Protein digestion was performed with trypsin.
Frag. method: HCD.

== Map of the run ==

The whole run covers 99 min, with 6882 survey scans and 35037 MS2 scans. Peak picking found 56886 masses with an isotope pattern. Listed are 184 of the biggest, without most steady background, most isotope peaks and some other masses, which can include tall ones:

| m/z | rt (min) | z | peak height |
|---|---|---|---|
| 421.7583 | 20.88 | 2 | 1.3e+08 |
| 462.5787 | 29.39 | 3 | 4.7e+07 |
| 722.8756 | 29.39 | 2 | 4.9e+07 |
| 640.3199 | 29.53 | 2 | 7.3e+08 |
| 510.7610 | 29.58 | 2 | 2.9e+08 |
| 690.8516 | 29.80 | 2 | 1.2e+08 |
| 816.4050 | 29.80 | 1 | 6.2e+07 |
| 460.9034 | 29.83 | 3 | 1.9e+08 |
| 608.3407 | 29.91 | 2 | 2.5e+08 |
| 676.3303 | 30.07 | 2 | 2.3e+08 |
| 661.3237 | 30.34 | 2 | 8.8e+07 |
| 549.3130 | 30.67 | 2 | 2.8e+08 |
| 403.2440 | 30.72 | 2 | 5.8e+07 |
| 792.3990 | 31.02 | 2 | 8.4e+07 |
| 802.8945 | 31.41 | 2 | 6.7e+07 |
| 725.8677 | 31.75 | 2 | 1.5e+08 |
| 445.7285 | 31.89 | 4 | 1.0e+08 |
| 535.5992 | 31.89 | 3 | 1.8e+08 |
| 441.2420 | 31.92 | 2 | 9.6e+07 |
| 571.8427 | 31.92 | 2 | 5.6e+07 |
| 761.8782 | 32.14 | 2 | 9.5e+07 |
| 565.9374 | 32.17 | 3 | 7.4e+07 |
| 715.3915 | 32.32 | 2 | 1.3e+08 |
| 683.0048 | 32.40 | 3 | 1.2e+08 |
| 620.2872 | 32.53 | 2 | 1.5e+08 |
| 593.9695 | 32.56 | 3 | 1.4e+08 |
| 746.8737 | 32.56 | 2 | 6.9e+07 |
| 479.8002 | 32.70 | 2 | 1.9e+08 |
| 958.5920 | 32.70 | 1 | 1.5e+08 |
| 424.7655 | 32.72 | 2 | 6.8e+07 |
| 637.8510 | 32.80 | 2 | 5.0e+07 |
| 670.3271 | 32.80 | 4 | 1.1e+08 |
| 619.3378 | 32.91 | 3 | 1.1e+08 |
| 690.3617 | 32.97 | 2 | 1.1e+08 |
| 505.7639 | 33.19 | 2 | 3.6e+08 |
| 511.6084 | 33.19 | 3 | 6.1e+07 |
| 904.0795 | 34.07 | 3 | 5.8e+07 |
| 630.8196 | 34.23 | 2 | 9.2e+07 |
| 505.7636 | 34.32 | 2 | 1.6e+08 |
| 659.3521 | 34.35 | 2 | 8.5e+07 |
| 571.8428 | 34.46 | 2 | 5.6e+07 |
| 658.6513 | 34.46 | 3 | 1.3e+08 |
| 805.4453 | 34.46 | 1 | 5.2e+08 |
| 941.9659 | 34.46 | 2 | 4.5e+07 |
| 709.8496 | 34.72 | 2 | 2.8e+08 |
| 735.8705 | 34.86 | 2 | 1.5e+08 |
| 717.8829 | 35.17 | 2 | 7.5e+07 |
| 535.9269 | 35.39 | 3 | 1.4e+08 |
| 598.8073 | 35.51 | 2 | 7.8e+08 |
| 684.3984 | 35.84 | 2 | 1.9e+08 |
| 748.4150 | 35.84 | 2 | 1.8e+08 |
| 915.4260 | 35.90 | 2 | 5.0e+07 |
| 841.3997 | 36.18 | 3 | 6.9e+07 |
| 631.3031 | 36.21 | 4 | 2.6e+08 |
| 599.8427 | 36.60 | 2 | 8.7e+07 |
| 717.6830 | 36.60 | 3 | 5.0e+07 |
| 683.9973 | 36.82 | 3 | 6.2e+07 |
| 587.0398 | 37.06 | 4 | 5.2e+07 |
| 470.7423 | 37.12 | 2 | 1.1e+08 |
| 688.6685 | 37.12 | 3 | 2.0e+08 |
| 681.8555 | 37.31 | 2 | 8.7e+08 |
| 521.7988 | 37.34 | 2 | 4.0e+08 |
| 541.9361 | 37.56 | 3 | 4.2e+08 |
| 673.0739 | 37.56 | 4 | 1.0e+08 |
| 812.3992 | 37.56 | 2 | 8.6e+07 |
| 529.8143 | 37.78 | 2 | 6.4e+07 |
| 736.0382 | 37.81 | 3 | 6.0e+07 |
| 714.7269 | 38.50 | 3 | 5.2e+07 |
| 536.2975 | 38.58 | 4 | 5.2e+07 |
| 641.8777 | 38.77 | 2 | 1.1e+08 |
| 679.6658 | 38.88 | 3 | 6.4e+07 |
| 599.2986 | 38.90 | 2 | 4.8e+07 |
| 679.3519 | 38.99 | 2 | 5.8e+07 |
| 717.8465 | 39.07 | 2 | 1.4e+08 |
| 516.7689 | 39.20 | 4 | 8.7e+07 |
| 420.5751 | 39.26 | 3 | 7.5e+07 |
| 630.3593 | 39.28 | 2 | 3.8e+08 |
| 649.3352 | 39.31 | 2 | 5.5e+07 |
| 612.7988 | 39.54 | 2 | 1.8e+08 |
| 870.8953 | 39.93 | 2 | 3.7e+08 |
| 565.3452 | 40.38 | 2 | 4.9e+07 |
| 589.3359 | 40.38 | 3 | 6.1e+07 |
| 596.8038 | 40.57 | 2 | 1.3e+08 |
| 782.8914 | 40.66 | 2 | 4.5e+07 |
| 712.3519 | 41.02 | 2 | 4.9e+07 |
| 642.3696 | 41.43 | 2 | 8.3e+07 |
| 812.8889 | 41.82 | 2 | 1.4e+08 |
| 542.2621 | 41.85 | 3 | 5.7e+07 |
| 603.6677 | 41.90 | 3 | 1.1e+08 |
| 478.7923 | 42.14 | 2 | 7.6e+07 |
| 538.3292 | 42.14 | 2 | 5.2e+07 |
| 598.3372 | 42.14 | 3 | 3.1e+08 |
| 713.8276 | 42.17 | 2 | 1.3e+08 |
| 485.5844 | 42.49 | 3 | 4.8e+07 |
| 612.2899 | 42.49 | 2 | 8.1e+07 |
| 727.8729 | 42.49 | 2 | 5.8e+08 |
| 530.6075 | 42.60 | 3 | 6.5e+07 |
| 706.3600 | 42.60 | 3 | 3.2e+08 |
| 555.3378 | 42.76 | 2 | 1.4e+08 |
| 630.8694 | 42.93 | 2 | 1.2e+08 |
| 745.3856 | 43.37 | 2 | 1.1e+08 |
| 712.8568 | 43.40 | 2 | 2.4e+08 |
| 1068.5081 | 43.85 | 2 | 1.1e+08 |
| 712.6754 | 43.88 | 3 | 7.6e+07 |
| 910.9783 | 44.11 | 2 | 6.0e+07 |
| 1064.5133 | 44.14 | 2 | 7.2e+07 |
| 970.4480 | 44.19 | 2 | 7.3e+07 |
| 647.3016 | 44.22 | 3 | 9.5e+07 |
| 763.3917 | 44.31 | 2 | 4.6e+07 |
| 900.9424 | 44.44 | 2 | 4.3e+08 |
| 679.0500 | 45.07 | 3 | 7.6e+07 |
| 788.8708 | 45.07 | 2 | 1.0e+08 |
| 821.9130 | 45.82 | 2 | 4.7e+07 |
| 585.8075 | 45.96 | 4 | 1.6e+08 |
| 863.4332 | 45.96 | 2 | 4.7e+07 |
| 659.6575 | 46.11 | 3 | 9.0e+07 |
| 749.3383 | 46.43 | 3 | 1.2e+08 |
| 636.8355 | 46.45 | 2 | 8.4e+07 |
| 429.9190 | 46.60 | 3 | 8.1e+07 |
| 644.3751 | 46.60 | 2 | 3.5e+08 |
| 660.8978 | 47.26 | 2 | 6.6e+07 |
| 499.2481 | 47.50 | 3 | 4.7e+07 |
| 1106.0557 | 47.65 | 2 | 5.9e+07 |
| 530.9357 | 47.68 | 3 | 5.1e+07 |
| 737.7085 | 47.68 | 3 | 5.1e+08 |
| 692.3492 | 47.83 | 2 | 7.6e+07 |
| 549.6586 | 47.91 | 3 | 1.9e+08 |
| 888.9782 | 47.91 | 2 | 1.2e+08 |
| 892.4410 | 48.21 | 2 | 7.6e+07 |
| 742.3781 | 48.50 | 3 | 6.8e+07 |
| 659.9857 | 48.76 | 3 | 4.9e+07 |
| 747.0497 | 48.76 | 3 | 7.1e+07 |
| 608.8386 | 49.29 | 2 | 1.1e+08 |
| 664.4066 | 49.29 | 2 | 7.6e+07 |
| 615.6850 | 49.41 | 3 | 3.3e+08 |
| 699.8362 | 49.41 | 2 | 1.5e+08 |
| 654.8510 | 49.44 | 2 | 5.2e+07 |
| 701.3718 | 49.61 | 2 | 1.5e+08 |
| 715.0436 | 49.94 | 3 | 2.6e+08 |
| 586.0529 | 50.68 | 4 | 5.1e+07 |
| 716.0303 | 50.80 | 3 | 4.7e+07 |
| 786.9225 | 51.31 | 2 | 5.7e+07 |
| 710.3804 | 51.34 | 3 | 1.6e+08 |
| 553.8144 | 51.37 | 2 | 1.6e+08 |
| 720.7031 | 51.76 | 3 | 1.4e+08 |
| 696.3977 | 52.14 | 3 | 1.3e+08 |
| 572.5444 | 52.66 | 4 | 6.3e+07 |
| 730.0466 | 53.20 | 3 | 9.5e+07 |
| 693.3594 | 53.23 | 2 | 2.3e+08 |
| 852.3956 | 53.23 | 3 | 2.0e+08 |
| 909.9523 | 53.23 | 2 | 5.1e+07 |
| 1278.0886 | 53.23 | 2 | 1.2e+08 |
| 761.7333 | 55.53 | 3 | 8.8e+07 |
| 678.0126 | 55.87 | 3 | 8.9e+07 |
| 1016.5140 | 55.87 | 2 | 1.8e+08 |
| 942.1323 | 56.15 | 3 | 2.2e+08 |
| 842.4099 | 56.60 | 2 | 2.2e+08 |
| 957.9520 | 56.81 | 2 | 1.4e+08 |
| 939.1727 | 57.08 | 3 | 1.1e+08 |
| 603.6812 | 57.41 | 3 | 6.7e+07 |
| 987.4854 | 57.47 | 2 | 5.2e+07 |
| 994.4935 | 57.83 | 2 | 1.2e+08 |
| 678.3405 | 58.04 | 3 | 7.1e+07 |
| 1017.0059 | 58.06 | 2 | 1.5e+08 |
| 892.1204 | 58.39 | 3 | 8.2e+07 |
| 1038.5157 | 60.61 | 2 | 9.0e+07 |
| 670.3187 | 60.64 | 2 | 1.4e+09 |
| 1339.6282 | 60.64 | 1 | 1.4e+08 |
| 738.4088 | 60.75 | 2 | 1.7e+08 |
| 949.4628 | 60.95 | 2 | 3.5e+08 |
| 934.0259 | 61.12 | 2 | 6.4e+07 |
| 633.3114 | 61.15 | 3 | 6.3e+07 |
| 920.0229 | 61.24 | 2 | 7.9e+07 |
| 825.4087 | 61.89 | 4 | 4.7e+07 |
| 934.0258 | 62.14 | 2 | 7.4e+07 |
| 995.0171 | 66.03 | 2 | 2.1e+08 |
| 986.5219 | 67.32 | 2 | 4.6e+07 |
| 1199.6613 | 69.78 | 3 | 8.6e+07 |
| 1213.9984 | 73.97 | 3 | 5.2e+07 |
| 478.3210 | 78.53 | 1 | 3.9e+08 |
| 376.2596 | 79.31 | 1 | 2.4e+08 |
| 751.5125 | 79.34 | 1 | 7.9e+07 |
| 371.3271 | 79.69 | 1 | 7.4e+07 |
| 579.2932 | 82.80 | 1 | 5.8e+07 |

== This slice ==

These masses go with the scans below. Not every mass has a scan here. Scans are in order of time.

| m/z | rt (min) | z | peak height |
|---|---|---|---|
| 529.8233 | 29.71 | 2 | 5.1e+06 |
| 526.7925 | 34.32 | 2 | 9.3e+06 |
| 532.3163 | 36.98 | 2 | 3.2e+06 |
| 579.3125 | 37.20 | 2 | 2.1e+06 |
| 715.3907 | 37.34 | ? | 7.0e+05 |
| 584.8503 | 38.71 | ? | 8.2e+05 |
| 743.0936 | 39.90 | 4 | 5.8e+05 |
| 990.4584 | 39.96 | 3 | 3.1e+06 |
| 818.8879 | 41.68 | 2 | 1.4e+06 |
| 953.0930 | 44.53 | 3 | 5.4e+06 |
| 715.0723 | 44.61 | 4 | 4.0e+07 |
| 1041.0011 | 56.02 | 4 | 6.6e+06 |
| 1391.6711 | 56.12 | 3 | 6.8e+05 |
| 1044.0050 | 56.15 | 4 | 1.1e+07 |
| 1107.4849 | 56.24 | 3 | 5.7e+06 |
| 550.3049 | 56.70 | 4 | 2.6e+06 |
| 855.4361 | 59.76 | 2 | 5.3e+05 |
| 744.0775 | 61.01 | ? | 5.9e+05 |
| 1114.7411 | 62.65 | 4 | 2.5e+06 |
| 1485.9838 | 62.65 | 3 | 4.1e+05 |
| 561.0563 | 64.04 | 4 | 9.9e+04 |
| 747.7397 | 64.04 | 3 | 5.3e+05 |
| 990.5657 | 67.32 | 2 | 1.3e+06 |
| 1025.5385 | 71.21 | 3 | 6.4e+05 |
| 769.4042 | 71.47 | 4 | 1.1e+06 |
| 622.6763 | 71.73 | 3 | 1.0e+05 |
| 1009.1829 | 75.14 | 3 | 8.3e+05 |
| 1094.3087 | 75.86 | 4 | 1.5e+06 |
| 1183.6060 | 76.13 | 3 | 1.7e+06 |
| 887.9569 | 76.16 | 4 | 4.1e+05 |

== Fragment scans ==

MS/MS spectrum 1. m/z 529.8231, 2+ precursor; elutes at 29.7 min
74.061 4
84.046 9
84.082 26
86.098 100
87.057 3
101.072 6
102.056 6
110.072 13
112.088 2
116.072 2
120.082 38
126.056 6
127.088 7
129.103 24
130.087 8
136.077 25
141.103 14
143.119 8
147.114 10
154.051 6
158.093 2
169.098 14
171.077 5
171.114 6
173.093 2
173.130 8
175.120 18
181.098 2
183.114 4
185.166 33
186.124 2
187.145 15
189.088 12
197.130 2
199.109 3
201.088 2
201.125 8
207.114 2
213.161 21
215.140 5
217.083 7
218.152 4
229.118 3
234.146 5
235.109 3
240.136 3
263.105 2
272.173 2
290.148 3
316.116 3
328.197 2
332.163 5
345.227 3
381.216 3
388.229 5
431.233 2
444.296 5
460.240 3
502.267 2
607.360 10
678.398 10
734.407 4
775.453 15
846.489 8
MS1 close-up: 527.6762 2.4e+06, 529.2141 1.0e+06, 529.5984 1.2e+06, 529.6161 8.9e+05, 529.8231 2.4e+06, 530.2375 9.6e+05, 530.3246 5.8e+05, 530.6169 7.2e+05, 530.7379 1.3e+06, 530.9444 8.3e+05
Peak labels: 86.10: L/I immonium, 112.09: R-17 immonium, 136.08: Y immonium, 141.10: int AP-28, 143.12: int VA-28, 158.09: y1-17, 169.10: int AP, 171.11: int VA, 175.12: y1, 185.17: a2, 207.11: int AY-28, 213.16: b2, 235.11: int AY, 240.14: int APA, 328.20: y3-17, 332.16: int PAY, 345.23: y3, 388.23: y7^2, 431.23: int PAYV, 444.30: y4, 502.27: int PAYVA, 607.36: y5, 678.40: y6, 775.45: y7, 846.49: y8
Sequence: LVAPAYVAVR (confidence 99%)

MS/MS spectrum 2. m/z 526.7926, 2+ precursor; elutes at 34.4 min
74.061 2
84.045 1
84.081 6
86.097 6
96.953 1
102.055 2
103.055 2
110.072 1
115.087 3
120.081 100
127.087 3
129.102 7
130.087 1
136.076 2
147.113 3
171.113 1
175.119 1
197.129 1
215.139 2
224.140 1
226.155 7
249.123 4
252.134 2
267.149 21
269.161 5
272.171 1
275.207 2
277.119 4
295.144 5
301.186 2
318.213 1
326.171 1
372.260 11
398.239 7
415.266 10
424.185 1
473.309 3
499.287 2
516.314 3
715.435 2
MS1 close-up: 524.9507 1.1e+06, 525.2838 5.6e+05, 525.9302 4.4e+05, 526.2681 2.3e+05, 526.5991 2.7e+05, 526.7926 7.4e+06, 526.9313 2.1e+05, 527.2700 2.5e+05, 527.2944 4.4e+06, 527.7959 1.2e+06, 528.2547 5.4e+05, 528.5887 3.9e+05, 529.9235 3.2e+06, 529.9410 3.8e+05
Peak labels: none
Sequence: not identified

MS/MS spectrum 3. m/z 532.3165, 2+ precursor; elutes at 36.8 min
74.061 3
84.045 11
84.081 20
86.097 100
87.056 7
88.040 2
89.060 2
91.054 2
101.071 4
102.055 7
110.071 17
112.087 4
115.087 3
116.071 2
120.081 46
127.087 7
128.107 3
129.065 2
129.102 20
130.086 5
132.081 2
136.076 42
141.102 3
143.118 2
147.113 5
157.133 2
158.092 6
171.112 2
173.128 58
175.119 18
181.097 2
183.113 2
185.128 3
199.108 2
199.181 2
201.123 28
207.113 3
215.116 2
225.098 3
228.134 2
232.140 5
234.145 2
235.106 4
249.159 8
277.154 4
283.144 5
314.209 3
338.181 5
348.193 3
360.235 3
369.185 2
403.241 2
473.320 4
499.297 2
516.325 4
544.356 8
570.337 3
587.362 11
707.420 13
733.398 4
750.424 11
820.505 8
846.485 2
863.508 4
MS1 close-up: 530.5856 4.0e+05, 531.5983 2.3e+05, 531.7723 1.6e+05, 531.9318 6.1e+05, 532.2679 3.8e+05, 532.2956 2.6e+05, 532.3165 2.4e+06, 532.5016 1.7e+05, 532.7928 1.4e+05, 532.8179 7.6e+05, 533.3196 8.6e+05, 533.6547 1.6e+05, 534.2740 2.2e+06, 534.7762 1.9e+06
Peak labels: 86.10: L/I immonium, 112.09: R-17 immonium, 136.08: Y immonium, 158.09: y1-17, 173.13: a2, 175.12: y1, 183.11: b2-18, 201.12: b2, 249.16: int LY-28, 277.15: int LY, 314.21: b3, 570.34: y4-17, 587.36: y4, 733.40: y5-17, 750.42: y5, 846.49: y6-17, 863.51: y6
Sequence: SILYWLLR (confidence 45%)

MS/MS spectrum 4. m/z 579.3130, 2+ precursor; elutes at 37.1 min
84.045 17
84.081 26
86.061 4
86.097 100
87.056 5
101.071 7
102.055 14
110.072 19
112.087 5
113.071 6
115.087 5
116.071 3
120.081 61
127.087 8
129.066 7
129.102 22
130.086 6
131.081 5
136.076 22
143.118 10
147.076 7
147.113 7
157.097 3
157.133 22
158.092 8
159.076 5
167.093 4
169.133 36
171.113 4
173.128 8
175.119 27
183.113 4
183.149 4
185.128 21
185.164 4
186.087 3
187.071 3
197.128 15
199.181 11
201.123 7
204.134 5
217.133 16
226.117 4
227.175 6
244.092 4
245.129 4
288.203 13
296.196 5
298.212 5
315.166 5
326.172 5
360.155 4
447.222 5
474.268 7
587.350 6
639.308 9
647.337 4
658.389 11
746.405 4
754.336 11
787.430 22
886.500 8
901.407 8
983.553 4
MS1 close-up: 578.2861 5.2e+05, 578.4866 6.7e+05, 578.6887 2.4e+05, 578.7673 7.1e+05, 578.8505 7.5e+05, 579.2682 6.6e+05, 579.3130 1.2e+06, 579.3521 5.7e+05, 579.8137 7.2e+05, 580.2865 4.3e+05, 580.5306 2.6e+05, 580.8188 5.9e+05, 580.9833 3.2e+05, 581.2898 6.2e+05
Peak labels: 84.05: E-18 immonium, 86.10: L/I immonium, 102.06: E immonium, 112.09: R-17 immonium, 147.08: a2, 158.09: y1-17, 175.12: y1, 288.20: y2, 326.17: int PVE, 474.27: y4, 587.35: y5, 658.39: y6, 787.43: y7, 886.50: y8, 983.55: y9
Sequence: SSPVEALGELR (confidence 99%)

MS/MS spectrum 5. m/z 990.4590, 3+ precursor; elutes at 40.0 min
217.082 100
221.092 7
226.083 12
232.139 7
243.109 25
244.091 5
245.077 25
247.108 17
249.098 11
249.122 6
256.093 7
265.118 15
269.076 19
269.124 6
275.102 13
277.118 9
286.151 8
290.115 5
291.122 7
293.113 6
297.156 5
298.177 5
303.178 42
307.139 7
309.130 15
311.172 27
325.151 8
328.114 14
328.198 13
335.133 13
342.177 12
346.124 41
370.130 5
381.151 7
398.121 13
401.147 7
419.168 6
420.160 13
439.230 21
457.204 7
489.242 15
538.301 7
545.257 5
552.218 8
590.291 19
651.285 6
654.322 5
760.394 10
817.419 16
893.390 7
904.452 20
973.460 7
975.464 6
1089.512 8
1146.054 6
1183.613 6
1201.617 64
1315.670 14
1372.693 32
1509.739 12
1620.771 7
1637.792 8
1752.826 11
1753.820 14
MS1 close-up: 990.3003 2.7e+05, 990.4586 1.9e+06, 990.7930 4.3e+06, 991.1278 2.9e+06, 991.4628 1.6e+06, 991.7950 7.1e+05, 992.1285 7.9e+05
Peak labels: 217.08: b2, 221.09: int YG, 232.14: y2, 243.11: int NQ, 244.09: int DQ, 245.08: int DE, 265.12: int EY-28, 269.12: int GNP, 275.10: int EY-18, 286.15: y3-17, 293.11: int EY, 298.18: int PIS, 303.18: y3, 309.13: int HGN, 311.17: int NPV, 328.11: b3-18, 335.13: int YGN, 342.18: int VNQ, 346.12: b3, 381.15: int DQH, 439.23: int PVNQ, 457.20: int NQVD, 489.24: y5, 538.30: int PVNQV, 590.29: y6, 760.39: y8, 817.42: y9, 904.45: y10, 1183.61: y13-18, 1201.62: y13, 1315.67: y14, 1372.69: y15, 1509.74: y16, 1620.77: y17-17, 1637.79: y17, 1752.83: y18, 1753.82: y18 13C
Sequence: TDEYGNPVNQVDQHGNPISSGGLTGEAGR (confidence 99%)

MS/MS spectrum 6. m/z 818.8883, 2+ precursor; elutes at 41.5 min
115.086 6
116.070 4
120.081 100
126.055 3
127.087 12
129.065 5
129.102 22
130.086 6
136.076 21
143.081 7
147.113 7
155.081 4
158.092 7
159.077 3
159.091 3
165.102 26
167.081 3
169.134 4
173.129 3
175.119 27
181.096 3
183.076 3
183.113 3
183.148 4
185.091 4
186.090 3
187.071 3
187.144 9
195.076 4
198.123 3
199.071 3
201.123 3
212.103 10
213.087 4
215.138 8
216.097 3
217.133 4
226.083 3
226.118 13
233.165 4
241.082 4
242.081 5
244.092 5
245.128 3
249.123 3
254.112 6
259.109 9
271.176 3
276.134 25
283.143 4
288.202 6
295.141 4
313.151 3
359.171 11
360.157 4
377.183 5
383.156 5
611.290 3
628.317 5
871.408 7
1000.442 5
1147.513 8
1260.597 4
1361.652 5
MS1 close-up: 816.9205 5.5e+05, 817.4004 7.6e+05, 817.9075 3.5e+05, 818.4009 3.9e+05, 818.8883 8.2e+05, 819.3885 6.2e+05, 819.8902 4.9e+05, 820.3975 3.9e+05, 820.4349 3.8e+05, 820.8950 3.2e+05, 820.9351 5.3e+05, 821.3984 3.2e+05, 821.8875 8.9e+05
Peak labels: 120.08: F immonium, 136.08: Y immonium, 158.09: y1-17, 175.12: y1, 187.14: int TL-28, 215.14: int TL, 216.10: int EN-28, 226.08: int EN-18, 244.09: int EN, 259.11: b2-17, 271.18: y2-17, 276.13: b2, 288.20: y2, 359.17: b3-18, 360.16: b3-17, 377.18: b3, 1147.51: y9, 1260.60: y10, 1361.65: y11
Sequence: FQTLYENENGH(+15.99)IR (confidence 35%)

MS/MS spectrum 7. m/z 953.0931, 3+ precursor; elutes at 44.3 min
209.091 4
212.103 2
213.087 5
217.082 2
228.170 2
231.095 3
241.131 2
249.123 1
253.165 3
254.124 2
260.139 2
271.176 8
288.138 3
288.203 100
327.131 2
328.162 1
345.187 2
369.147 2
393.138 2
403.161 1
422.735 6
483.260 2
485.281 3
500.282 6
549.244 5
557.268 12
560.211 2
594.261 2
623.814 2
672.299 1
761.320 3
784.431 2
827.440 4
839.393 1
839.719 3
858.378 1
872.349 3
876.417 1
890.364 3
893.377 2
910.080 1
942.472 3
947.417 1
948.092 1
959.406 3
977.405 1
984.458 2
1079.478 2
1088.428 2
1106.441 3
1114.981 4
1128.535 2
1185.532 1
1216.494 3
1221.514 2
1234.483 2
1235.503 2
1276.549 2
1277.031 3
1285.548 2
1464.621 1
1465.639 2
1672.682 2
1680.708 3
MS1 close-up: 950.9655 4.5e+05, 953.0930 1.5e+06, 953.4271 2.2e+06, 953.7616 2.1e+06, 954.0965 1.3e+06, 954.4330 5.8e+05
Peak labels: 209.09: b2-18, 213.09: int PD, 217.08: int SE, 231.10: int TE, 249.12: int FT, 271.18: y2-17, 288.20: y2, 327.13: int PDN, 345.19: int STR, 403.16: int TWD, 422.74: y7^2, 483.26: y4-17, 500.28: y4, 549.24: int DNRY, 594.26: b5-18, 623.81: y10^2, 761.32: int PDNRYD, 827.44: y7-17, 872.35: b7-18, 876.42: y15^2, 890.36: b7, 910.08: y23^3, 942.47: y8-17, 947.42: prec-17^3, 977.41: b8, 984.46: y17^2, 1088.43: b9-18, 1106.44: b9, 1114.98: y19-17^2, 1128.54: y9-17, 1216.49: b11-18, 1234.48: b11, 1276.55: b22-18^2, 1277.03: b22-17^2, 1285.55: b22^2, 1464.62: b13-18
Sequence: EPDNRYDSEAGFTETWDSTRPDLR (confidence 90%)

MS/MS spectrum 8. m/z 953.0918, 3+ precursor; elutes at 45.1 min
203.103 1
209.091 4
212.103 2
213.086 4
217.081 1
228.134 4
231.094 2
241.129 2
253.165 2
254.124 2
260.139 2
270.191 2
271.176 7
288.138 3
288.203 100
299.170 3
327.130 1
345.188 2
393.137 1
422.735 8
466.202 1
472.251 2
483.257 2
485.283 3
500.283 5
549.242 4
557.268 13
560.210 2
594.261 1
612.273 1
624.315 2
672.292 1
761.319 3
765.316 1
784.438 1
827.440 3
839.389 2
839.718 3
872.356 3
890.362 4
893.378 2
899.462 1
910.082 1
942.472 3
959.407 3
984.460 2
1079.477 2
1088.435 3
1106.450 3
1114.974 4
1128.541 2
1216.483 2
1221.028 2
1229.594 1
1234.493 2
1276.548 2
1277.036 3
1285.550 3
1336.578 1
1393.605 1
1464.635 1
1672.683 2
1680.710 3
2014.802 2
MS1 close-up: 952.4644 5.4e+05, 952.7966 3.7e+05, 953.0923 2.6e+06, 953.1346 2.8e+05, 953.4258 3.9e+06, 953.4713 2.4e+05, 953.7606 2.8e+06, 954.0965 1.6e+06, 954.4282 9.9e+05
The same precursor as scan 7. Recurring here: scan 7's b7, b11, y2, y4, y7^2, y17^2 and y23^3.
Peak labels: 209.09: b2-18, 213.09: int PD, 217.08: int SE, 270.19: y2-18, 271.18: y2-17, 288.20: y2, 327.13: int PDN, 345.19: int STR, 422.74: y7^2, 483.26: y4-17, 500.28: y4, 549.24: int DNRY, 594.26: b5-18, 612.27: b5, 761.32: int PDNRYD, 827.44: y7-17, 839.39: y21^3, 839.72: y21^3 13C, 872.36: b7-18, 890.36: b7, 910.08: y23^3, 942.47: y8-17, 984.46: y17^2, 1088.44: b9-18, 1128.54: y9-17, 1216.48: b11-18, 1229.59: y10-17, 1234.49: b11, 1277.04: b22-17^2
Sequence: EPDNRYDSEAGFTETWDSTRPDLR (confidence 90%)

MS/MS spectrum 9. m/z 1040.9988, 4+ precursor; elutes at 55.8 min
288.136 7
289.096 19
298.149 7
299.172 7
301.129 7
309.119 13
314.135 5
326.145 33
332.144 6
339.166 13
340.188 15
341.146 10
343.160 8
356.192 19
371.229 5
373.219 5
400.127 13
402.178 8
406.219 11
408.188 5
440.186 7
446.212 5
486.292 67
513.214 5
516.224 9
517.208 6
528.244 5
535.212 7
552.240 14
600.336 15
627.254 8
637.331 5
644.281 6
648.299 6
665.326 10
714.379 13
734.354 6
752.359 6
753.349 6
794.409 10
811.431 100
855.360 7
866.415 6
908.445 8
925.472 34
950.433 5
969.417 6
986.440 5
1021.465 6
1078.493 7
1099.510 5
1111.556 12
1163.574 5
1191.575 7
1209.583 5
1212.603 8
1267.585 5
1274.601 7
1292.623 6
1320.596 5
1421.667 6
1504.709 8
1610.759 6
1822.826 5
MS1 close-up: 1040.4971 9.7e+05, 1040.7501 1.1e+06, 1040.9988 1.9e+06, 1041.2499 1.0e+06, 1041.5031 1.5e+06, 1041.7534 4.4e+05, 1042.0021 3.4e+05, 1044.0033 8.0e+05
Peak labels: 288.14: int TW, 289.10: int QC(+57.02), 301.13: int WN, 314.14: int TET-18, 326.15: int NPN, 332.14: int TET, 339.17: b3-17, 340.19: int LEP, 341.15: int NPE, 343.16: int LDN, 356.19: b3, 371.23: y3-18, 402.18: int C(+57.02)QL, 406.22: y7^2, 440.19: int NPNN, 486.29: y4, 516.22: b4, 517.21: int C(+57.02)QLD, 552.24: int PNNPE, 600.34: y5, 627.25: b5-17, 644.28: b5, 665.33: int PNNPEL, 714.38: y6, 734.35: int PDHRVE, 794.41: y7-17, 811.43: y7, 855.36: b7-17, 908.45: y8-17, 925.47: y8, 969.42: b8-17, 986.44: b8, 1099.51: b9, 1111.56: y9, 1212.60: y10, 1267.59: b11-18, 1274.60: b22^2
Sequence: LNQC(+57.02)QLDNIN(+0.98)ALEPDHRVESEAGLTETWNPNNPELK selected as M+1 (confidence 60%); or LNQC(+57.02)QLDNINALEPDHRVESEAGLTETWNPNNPELK selected as M+2 (confidence 25%)

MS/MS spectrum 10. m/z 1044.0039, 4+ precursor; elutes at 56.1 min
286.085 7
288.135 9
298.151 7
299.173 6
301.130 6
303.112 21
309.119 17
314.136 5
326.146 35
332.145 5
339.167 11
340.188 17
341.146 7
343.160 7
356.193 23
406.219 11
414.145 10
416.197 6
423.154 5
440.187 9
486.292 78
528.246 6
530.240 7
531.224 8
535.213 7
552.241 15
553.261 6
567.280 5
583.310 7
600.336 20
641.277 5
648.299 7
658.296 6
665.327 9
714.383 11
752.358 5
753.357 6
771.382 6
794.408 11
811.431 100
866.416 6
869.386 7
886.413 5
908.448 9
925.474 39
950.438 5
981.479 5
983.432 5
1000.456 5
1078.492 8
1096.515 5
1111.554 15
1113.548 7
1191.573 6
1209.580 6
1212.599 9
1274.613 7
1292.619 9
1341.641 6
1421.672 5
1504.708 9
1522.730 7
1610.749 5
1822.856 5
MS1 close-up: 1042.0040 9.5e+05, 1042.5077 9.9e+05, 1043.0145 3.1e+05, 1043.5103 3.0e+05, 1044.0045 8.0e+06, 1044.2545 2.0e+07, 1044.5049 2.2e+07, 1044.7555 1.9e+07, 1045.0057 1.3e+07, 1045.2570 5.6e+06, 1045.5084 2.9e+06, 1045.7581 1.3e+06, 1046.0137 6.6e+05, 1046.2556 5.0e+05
Peak labels: 288.14: int TW, 299.17: int INA, 301.13: int WN, 303.11: int QC(+71.04), 314.14: int TET-18, 326.15: int NPN, 332.15: int TET, 339.17: b3-17, 340.19: int LEP, 341.15: int NPE, 343.16: int LDN, 356.19: b3, 406.22: y7^2, 416.20: int C(+71.04)QL, 440.19: int NPNN, 486.29: y4, 530.24: b4, 531.22: int C(+71.04)QLD, 552.24: int PNNPE, 583.31: y5-17, 600.34: y5, 641.28: b5-17, 658.30: b5, 665.33: int PNNPEL, 714.38: y6, 771.38: b6, 794.41: y7-17, 811.43: y7, 869.39: b7-17, 886.41: b7, 908.45: y8-17, 925.47: y8, 983.43: b8-17, 1000.46: b8, 1111.55: y9, 1113.55: b9, 1209.58: b10-18, 1212.60: y10, 1341.64: y11, 1522.73: b13-18
Sequence: LNQC(+71.04)QLDNINALEPDHRVESEAGLTETWNPNNPELK (confidence 40%)

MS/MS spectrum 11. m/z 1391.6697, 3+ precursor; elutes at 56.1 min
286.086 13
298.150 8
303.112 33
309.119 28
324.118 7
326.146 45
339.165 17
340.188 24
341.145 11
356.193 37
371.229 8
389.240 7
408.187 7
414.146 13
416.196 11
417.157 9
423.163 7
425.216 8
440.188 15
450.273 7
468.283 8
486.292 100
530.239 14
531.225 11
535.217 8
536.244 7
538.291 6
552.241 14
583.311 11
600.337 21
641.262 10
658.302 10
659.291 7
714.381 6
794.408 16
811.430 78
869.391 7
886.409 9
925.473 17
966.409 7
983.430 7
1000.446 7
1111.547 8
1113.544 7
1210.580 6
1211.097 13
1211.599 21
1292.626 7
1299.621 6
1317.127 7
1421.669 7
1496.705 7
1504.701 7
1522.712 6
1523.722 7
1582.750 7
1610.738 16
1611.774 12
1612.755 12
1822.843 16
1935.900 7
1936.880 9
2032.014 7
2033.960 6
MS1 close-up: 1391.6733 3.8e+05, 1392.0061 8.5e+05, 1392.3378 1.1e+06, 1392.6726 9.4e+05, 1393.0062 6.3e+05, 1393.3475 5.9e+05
Peak labels: 303.11: int QC(+71.04), 326.15: int NPN, 339.17: b3-17, 340.19: int LEP, 341.15: int NPE, 356.19: b3, 371.23: y3-18, 389.24: y3, 416.20: int C(+71.04)QL, 417.16: int NQC(+71.04), 440.19: int NPNN, 468.28: y4-18, 486.29: y4, 530.24: b4, 531.23: int C(+71.04)QLD, 552.24: int PNNPE, 583.31: y5-17, 600.34: y5, 641.26: b5-17, 658.30: b5, 714.38: y6, 794.41: y7-17, 811.43: y7, 869.39: b7-17, 886.41: b7, 925.47: y8, 983.43: b8-17, 1000.45: b8, 1111.55: y9, 1113.54: b9, 1211.10: y21^2, 1211.60: y21^2 13C, 1317.13: y23^2, 1522.71: b13-18, 1523.72: b13-17
Sequence: LNQC(+71.04)QLDNINALEPDHRVESEAGLTETWNPNNPELK (confidence 40%)

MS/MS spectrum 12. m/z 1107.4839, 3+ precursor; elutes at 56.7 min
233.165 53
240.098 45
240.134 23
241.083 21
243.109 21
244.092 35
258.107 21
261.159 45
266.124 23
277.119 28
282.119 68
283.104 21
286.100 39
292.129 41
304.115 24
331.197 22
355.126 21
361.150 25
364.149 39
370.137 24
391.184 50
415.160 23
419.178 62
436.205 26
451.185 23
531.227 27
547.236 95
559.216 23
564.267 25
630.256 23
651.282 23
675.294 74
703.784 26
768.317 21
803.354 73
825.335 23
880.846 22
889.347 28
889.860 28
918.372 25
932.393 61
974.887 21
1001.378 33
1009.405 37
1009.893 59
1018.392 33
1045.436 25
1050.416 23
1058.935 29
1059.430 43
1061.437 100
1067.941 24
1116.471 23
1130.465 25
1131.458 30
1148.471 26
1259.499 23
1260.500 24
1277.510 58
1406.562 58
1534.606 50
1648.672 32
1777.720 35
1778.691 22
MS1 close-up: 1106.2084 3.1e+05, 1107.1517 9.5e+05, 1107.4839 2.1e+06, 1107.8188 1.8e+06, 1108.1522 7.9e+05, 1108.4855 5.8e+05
Peak labels: 282.12: b3, 292.13: int SGF, 304.12: int SSE, 331.20: y3, 364.15: int SEF, 391.18: a4, 415.16: int NEGN, 419.18: b4, 451.19: int FSSE, 547.24: b5, 675.29: b6, 768.32: b13^2, 825.34: b14^2, 880.85: b15-18^2, 889.86: b15^2, 918.37: b16^2, 1009.89: b18-18^2, 1059.43: b19-18^2, 1116.47: b20-17^2, 1131.46: b10-18, 1260.50: b11-18, 1778.69: b15
Sequence: SGHHQQEEESEEQNEGNSVLSGFSSEFLAQ (confidence 80%)

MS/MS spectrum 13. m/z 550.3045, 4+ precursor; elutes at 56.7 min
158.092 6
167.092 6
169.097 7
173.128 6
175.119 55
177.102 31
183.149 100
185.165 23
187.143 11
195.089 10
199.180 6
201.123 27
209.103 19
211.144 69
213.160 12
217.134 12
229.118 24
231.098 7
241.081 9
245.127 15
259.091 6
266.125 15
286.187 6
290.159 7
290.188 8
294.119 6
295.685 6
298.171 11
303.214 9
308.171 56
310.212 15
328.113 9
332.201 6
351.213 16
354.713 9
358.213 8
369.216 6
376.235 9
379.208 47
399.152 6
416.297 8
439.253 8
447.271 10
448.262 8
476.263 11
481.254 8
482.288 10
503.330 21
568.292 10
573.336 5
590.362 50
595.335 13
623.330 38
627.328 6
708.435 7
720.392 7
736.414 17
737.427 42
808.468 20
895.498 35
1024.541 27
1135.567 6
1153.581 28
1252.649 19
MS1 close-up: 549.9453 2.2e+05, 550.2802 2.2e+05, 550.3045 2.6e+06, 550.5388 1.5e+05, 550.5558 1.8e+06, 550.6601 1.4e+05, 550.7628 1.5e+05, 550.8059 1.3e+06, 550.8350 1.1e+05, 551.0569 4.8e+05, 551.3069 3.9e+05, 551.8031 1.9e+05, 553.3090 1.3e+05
Peak labels: 158.09: y1-17, 167.09: int GH-28, 169.10: int AP, 173.13: int SL-28, 175.12: y1, 183.15: int IP-28, 185.17: int LV-28, 195.09: int GH, 201.12: int SL, 209.10: int HA, 211.14: int IP, 213.16: int LV, 217.13: int PF-28, 229.12: int VE, 231.10: int EE-28, 241.08: int EE-18, 245.13: int PF, 259.09: int EE, 266.13: int GHA, 286.19: y2-17, 290.16: b3-18, 295.69: y5^2, 303.21: y2, 308.17: b3, 310.21: int PLV, 351.21: a4, 358.21: int PFI, 369.22: y6^2, 379.21: b4, 416.30: y3, 439.25: int PLVE, 476.26: b5, 503.33: y4, 568.29: y10-18^2, 573.34: y5-17, 590.36: y5, 595.34: a6, 623.33: b6, 736.41: b7, 737.43: y6, 808.47: y7, 895.50: y8, 1024.54: y9, 1135.57: y10-18, 1153.58: y10, 1252.65: y11
Sequence: LGHAPFIPLVEESAFSSLKR (confidence 99%)

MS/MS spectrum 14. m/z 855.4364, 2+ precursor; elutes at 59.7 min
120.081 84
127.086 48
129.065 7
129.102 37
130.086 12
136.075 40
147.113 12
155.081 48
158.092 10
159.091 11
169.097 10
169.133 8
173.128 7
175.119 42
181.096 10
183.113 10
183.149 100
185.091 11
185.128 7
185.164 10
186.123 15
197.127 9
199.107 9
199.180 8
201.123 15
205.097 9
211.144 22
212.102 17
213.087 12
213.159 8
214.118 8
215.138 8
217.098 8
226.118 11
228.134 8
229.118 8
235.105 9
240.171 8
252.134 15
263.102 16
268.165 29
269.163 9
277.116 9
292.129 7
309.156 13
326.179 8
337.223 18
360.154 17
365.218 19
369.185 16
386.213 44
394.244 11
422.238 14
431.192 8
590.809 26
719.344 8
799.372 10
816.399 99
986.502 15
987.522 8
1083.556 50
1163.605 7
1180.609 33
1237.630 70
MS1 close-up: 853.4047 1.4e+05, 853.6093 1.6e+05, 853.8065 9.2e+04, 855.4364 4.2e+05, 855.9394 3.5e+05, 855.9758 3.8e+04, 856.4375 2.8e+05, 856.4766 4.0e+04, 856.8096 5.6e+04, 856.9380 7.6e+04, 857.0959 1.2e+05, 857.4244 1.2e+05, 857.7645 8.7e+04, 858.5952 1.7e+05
Peak labels: 120.08: F immonium, 127.09: int GP-28, 155.08: int GP, 158.09: y1-17, 175.12: y1, 183.15: int PI-28, 185.09: int DP-28, 205.10: int GF, 211.14: int PI, 212.10: int PN, 213.09: int DP, 235.11: a2, 252.13: int GPP, 263.10: b2, 268.17: int PIG, 277.12: int FE, 309.16: int GPPG, 360.15: b3, 365.22: int PIGP, 369.19: y3-17, 386.21: y3, 422.24: int PGLPG, 431.19: int PGFE, 590.81: y11^2, 719.34: y6, 799.37: y7-17, 816.40: y7, 986.50: y9, 1083.56: y10, 1180.61: y11, 1237.63: y12
Sequence: FDPIGPPGLPGFEPNR (confidence 99%)

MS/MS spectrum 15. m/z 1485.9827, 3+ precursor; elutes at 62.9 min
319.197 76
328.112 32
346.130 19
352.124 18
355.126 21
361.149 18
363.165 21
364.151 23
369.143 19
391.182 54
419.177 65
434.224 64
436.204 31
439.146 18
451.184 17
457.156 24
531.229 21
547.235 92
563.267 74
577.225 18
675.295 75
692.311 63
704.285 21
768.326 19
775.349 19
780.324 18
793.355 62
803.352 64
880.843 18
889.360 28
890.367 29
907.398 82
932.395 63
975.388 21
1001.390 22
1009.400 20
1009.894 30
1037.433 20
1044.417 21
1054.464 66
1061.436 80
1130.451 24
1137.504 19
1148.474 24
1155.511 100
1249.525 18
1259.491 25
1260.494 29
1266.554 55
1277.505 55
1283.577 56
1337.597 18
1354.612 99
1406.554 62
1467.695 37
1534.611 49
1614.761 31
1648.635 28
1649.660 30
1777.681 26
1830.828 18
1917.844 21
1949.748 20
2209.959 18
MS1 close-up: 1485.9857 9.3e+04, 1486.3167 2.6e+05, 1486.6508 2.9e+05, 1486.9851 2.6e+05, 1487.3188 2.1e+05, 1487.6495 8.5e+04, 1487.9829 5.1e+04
Peak labels: 319.20: y3, 363.17: int TFN, 364.15: int SEF, 391.18: a4, 419.18: b4, 434.22: y4, 451.18: int FSSE, 531.23: b9^2, 547.24: b5, 563.27: y5, 675.30: b6, 692.31: y6, 775.35: y7-18, 793.36: y7, 803.35: b7, 880.84: b15-17^2, 889.36: b15^2, 890.37: y8-17, 907.40: y8, 932.40: b8, 1009.40: b18-18^2, 1009.89: b18-17^2, 1037.43: y9-17, 1044.42: b9-17, 1054.46: y9, 1061.44: b9, 1130.45: b10-18, 1137.50: y10-18, 1148.47: b10, 1155.51: y10, 1259.49: b11-18, 1260.49: b11-17, 1266.55: y11-17, 1277.51: b11, 1283.58: y11, 1337.60: y12-17, 1354.61: y12, 1406.55: b12, 1467.70: y13, 1534.61: b13, 1614.76: y14, 1777.68: b15, 1830.83: y16
Sequence: SGHHQQQEESEEQNEGNSVLSGFSSEFLAQTFNTEEDTAK (confidence 99%)

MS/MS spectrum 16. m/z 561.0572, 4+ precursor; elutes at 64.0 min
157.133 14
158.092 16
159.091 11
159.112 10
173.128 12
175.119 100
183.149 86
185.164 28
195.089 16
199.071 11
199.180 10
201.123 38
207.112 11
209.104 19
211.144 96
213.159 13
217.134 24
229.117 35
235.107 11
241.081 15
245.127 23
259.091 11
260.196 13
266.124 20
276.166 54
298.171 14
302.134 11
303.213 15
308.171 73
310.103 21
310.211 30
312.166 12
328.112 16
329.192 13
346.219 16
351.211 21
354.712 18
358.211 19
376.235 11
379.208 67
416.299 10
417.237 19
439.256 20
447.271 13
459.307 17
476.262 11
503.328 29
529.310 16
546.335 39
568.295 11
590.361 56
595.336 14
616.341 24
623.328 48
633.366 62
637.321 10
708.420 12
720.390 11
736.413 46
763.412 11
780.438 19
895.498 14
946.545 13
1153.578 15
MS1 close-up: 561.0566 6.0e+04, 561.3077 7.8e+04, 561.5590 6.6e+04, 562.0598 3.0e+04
Relative to scan 13, this peptide measures about 43.01 Da heavier. Recurring here: that scan's b3, b4, b5, b6, b7 and y1. Shifted by that mass: that scan's y2 to 346.22, y3 to 459.31, y4 to 546.34, y5 to 633.37, y6 to 780.44.
Peak labels: 158.09: y1-17, 175.12: y1, 266.12: int GHA, 308.17: b3, 310.21: int PLV, 312.17: b6^2, 329.19: y2-17, 346.22: y2, 351.21: a4, 358.21: int PFI, 379.21: b4, 417.24: b8^2, 439.26: int PLVE, 459.31: y3, 476.26: b5, 529.31: y4-17, 546.34: y4, 568.30: int PLVEE, 595.34: a6, 616.34: y5-17, 623.33: b6, 633.37: y5, 708.42: a7, 736.41: b7, 763.41: y6-17, 780.44: y6, 946.55: b9
Sequence: LGHAPFIPLVEESAFSSLK(+43.01)R (confidence 90%)

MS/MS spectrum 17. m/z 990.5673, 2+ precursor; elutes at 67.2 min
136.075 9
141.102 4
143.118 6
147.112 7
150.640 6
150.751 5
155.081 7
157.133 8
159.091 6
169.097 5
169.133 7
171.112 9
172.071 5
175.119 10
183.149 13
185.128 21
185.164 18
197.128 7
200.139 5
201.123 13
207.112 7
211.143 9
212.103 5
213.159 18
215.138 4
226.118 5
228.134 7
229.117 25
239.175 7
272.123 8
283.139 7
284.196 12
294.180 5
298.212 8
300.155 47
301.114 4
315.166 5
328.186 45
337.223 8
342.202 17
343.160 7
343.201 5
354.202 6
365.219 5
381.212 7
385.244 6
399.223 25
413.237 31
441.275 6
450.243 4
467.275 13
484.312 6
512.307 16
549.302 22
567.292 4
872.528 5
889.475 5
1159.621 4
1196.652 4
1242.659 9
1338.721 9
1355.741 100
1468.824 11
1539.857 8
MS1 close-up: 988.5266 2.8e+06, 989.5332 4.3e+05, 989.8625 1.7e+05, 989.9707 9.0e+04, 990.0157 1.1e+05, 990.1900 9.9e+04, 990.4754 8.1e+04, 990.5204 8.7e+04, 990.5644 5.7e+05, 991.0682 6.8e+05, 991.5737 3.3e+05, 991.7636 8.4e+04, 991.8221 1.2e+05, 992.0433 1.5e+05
Peak labels: 185.16: a2, 213.16: b2, 283.14: int PGQ, 298.21: int LAI, 300.16: int DLA, 328.19: b3, 342.20: int LDL, 413.24: int LDLA, 441.28: b4, 484.31: a5, 512.31: b5, 889.48: y8, 1159.62: y10, 1338.72: y12-17, 1355.74: y12, 1468.82: y13, 1539.86: y14
Sequence: VLDLAIPVNRPGQLQSFL (confidence 30%); or VLDLAIPVNRPGQIQSFL (confidence 30%); or VLDLALPVNRPGQLQSFL (confidence 30%)

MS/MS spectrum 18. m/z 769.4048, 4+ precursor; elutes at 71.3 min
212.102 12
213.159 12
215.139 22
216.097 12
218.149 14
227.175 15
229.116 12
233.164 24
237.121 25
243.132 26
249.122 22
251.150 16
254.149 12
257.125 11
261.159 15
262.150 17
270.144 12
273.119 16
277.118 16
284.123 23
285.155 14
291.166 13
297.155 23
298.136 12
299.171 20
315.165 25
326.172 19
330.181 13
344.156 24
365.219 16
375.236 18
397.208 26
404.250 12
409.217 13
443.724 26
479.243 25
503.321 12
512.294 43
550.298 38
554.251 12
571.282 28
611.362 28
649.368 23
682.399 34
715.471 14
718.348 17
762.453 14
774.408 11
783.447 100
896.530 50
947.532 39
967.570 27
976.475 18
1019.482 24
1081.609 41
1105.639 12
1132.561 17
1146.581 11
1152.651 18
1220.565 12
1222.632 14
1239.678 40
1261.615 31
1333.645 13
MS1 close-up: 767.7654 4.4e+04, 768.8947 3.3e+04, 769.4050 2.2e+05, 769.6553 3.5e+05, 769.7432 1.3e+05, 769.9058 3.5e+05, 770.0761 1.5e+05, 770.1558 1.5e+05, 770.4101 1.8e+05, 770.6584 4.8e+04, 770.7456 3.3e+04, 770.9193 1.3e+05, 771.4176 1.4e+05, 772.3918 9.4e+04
Peak labels: 257.13: int ANA, 262.15: y2, 273.12: int SAN, 297.16: b3-18, 298.14: b3-17, 299.17: int NAI, 315.17: b3, 344.16: int SANA, 375.24: y3, 409.22: int TAVH, 512.29: y4, 611.36: y5, 682.40: y6, 783.45: y7, 896.53: y8, 967.57: y9, 1081.61: y10, 1146.58: b21^2, 1152.65: y11, 1220.57: b11, 1239.68: y12, 1333.65: b12
Sequence: NSIDAVSDRDFLLEFLSANAITAVHLSR (confidence 99%)

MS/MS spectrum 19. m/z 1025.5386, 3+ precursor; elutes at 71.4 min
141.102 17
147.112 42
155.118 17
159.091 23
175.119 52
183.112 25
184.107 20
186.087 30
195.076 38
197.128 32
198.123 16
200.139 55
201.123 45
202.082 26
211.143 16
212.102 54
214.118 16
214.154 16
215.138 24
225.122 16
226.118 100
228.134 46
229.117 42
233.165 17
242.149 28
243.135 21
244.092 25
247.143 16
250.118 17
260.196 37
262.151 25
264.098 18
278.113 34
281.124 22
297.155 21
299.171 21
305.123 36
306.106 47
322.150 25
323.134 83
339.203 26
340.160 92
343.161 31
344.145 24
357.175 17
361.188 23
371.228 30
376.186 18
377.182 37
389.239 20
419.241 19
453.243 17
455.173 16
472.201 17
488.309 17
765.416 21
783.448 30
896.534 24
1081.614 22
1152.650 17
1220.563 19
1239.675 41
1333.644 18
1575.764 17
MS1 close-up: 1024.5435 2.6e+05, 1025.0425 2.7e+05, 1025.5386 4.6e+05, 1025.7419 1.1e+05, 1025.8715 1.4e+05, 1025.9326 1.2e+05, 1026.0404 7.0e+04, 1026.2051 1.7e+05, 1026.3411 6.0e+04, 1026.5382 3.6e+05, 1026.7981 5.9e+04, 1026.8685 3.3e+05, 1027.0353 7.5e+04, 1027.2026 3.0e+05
Same neutral mass as scan 18, in a different charge state and at about the same time. The peaks in common include scan 18's b11, b12, y2, y7, y8, y10, y11 and y12.
Peak labels: 175.12: y1, 202.08: b2, 262.15: y2, 297.16: b3-18, 783.45: y7, 896.53: y8, 1081.61: y10, 1152.65: y11, 1220.56: b11, 1239.68: y12, 1333.64: b12, 1575.76: b14
Sequence: NSIDAVSDRDFLLEFLSANAITAVHLSR (confidence 90%)
Probably co-isolated: NPQLQDLDIFVNYVEIK (2+, m/z 1024.54): 147.11: y1, 212.10: b2, 260.20: y2, 340.16: b3, 389.24: y3, 453.24: b4, 488.31: y4, 765.42: y6

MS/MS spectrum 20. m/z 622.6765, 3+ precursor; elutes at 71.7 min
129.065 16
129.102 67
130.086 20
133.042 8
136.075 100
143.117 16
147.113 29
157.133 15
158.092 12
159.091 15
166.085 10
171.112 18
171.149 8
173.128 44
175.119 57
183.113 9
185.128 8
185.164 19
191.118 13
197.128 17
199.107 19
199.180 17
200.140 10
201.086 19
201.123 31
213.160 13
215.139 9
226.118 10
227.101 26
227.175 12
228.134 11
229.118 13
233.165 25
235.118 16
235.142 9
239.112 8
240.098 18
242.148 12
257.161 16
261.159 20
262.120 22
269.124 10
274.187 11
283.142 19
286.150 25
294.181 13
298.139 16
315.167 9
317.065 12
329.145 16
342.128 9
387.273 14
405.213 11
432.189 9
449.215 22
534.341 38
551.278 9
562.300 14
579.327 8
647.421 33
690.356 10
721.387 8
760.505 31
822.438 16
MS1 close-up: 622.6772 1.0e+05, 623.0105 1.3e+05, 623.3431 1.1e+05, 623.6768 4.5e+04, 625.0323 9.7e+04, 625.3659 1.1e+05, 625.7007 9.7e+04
Peak labels: 129.10: y1-18, 130.09: y1-17, 136.08: Y immonium, 147.11: y1, 269.12: b2-17, 286.15: b2, 294.18: y2, 329.15: int AEQ, 405.21: y3-17, 432.19: b3-17, 449.22: b3, 551.28: y4, 562.30: b4, 690.36: b5, 721.39: y6, 822.44: y7
Sequence: NK(+43.01)YLQQLLTVAEQFK (confidence 50%); or (+43.01)-NKYLQQLLTVAEQFK (confidence 40%)

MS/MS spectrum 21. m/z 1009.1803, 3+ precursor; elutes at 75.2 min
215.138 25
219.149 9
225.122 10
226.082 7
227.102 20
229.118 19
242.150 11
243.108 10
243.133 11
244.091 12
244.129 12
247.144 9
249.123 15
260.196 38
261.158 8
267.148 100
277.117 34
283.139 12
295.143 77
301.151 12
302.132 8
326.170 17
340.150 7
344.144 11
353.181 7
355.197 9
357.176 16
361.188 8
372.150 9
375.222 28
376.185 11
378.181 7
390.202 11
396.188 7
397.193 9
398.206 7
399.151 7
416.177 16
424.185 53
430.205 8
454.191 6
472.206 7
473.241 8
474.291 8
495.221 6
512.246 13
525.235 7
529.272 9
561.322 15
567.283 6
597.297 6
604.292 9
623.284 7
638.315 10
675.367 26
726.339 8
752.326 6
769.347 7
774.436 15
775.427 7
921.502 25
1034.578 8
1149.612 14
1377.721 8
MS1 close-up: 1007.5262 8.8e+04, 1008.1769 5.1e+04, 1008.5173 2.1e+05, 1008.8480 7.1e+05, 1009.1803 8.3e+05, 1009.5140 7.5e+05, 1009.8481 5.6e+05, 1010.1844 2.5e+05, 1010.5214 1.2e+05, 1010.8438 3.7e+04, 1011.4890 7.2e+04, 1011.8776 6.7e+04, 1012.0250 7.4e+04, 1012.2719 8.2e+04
Peak labels: none
Sequence: none found

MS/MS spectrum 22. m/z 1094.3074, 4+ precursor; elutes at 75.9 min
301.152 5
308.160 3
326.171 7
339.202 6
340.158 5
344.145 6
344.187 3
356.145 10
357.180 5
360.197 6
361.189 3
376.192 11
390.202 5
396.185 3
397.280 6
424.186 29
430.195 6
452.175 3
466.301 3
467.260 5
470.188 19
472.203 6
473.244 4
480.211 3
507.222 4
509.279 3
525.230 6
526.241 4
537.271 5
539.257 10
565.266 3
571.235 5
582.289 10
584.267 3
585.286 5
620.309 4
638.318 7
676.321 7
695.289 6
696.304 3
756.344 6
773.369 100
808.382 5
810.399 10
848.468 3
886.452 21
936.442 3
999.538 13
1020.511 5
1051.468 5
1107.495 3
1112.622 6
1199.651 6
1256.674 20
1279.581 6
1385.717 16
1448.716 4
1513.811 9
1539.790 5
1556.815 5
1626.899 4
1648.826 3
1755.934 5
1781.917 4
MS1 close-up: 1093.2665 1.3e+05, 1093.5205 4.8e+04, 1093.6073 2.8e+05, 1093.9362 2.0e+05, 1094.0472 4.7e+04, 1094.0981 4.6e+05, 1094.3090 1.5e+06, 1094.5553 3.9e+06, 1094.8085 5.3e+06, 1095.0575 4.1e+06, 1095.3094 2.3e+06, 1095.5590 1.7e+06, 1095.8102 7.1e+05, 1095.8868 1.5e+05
Peak labels: none
Sequence: no reliable match

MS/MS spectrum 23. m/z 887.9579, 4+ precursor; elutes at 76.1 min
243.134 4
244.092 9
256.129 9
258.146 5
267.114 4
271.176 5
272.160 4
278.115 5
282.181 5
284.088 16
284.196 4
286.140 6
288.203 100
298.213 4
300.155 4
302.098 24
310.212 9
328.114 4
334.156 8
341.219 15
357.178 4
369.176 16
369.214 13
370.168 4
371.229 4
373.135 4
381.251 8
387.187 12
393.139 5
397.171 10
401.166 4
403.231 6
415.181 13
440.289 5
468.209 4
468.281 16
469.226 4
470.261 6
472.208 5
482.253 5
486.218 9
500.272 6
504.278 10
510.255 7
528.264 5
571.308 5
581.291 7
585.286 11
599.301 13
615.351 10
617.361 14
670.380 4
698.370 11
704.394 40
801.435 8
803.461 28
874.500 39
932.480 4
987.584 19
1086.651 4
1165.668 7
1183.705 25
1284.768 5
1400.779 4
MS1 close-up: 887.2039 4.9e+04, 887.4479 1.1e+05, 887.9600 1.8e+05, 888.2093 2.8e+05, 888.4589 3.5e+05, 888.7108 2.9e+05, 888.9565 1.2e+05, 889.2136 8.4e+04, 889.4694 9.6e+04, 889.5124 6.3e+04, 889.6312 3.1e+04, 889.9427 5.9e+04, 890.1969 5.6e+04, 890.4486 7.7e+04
Peak labels: 244.09: int DQ, 256.13: int PTG, 258.15: int AVS, 271.18: y2-17, 272.16: int TGI, 278.12: int YN, 284.09: b3-18, 284.20: int IAV, 286.14: int GDI, 288.20: y2, 298.21: int IIA, 302.10: b3, 310.21: int PVI, 334.16: int FW, 369.21: int AVPT, 371.23: int TGIV, 381.25: int IAVP, 387.19: a4, 393.14: int YND, 397.17: b4-18, 403.23: y3, 415.18: b4, 468.28: int PTGIV, 500.27: a5, 504.28: y4, 510.26: b5-18, 528.26: b5, 571.31: a6, 581.29: b6-18, 599.30: b6, 615.35: int PTGIVF, 617.36: y5, 670.38: a7, 698.37: b7, 704.39: y6, 803.46: y7, 874.50: y8, 987.58: y9, 1086.65: y10, 1183.71: y11
Sequence: EGDIIAVPTGIVFWMYNDQDTPVIAVSLTDIR (confidence 99%)

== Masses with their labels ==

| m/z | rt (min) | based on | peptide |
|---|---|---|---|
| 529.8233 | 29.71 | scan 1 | LVAPAYVAVR |
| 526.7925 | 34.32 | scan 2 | unlabelled |
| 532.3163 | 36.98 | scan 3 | SILYWLLR (only a guess) |
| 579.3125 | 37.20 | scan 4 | SSPVEALGELR |
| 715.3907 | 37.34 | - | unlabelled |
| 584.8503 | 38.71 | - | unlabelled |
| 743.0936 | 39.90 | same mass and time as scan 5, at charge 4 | TDEYGNPVNQVDQHGNPISSGGLTGEAGR |
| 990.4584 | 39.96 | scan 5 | TDEYGNPVNQVDQHGNPISSGGLTGEAGR |
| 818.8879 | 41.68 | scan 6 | FQTLYENENGH(+15.99)IR (only a guess) |
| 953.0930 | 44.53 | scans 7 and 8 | EPDNRYDSEAGFTETWDSTRPDLR |
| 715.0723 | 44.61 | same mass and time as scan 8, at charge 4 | EPDNRYDSEAGFTETWDSTRPDLR |
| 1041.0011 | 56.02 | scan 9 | LNQC(+57.02)QLDNIN(+0.98)ALEPDHRVESEAGLTETWNPNNPELK selected as M+1 (uncertain) |
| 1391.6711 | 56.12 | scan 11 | LNQC(+71.04)QLDNINALEPDHRVESEAGLTETWNPNNPELK (only a guess) |
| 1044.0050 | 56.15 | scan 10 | LNQC(+71.04)QLDNINALEPDHRVESEAGLTETWNPNNPELK (only a guess) |
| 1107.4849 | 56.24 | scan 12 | SGHHQQEEESEEQNEGNSVLSGFSSEFLAQ (uncertain) |
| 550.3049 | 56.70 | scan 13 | LGHAPFIPLVEESAFSSLKR |
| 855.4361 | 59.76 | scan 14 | FDPIGPPGLPGFEPNR |
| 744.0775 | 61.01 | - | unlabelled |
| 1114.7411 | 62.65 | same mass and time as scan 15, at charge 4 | SGHHQQQEESEEQNEGNSVLSGFSSEFLAQTFNTEEDTAK |
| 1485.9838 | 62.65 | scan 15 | SGHHQQQEESEEQNEGNSVLSGFSSEFLAQTFNTEEDTAK |
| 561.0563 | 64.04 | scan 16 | LGHAPFIPLVEESAFSSLK(+43.01)R |
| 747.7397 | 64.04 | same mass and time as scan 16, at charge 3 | LGHAPFIPLVEESAFSSLK(+43.01)R |
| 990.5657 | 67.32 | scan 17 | VLDLAIPVNRPGQLQSFL (I or L uncertain) |
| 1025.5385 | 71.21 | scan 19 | NSIDAVSDRDFLLEFLSANAITAVHLSR |
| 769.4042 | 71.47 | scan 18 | NSIDAVSDRDFLLEFLSANAITAVHLSR |
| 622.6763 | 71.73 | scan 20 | NK(+43.01)YLQQLLTVAEQFK (site uncertain) |
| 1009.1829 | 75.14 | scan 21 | unlabelled |
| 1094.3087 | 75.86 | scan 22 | unlabelled |
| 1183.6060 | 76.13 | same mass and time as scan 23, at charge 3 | EGDIIAVPTGIVFWMYNDQDTPVIAVSLTDIR |
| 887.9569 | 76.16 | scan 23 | EGDIIAVPTGIVFWMYNDQDTPVIAVSLTDIR |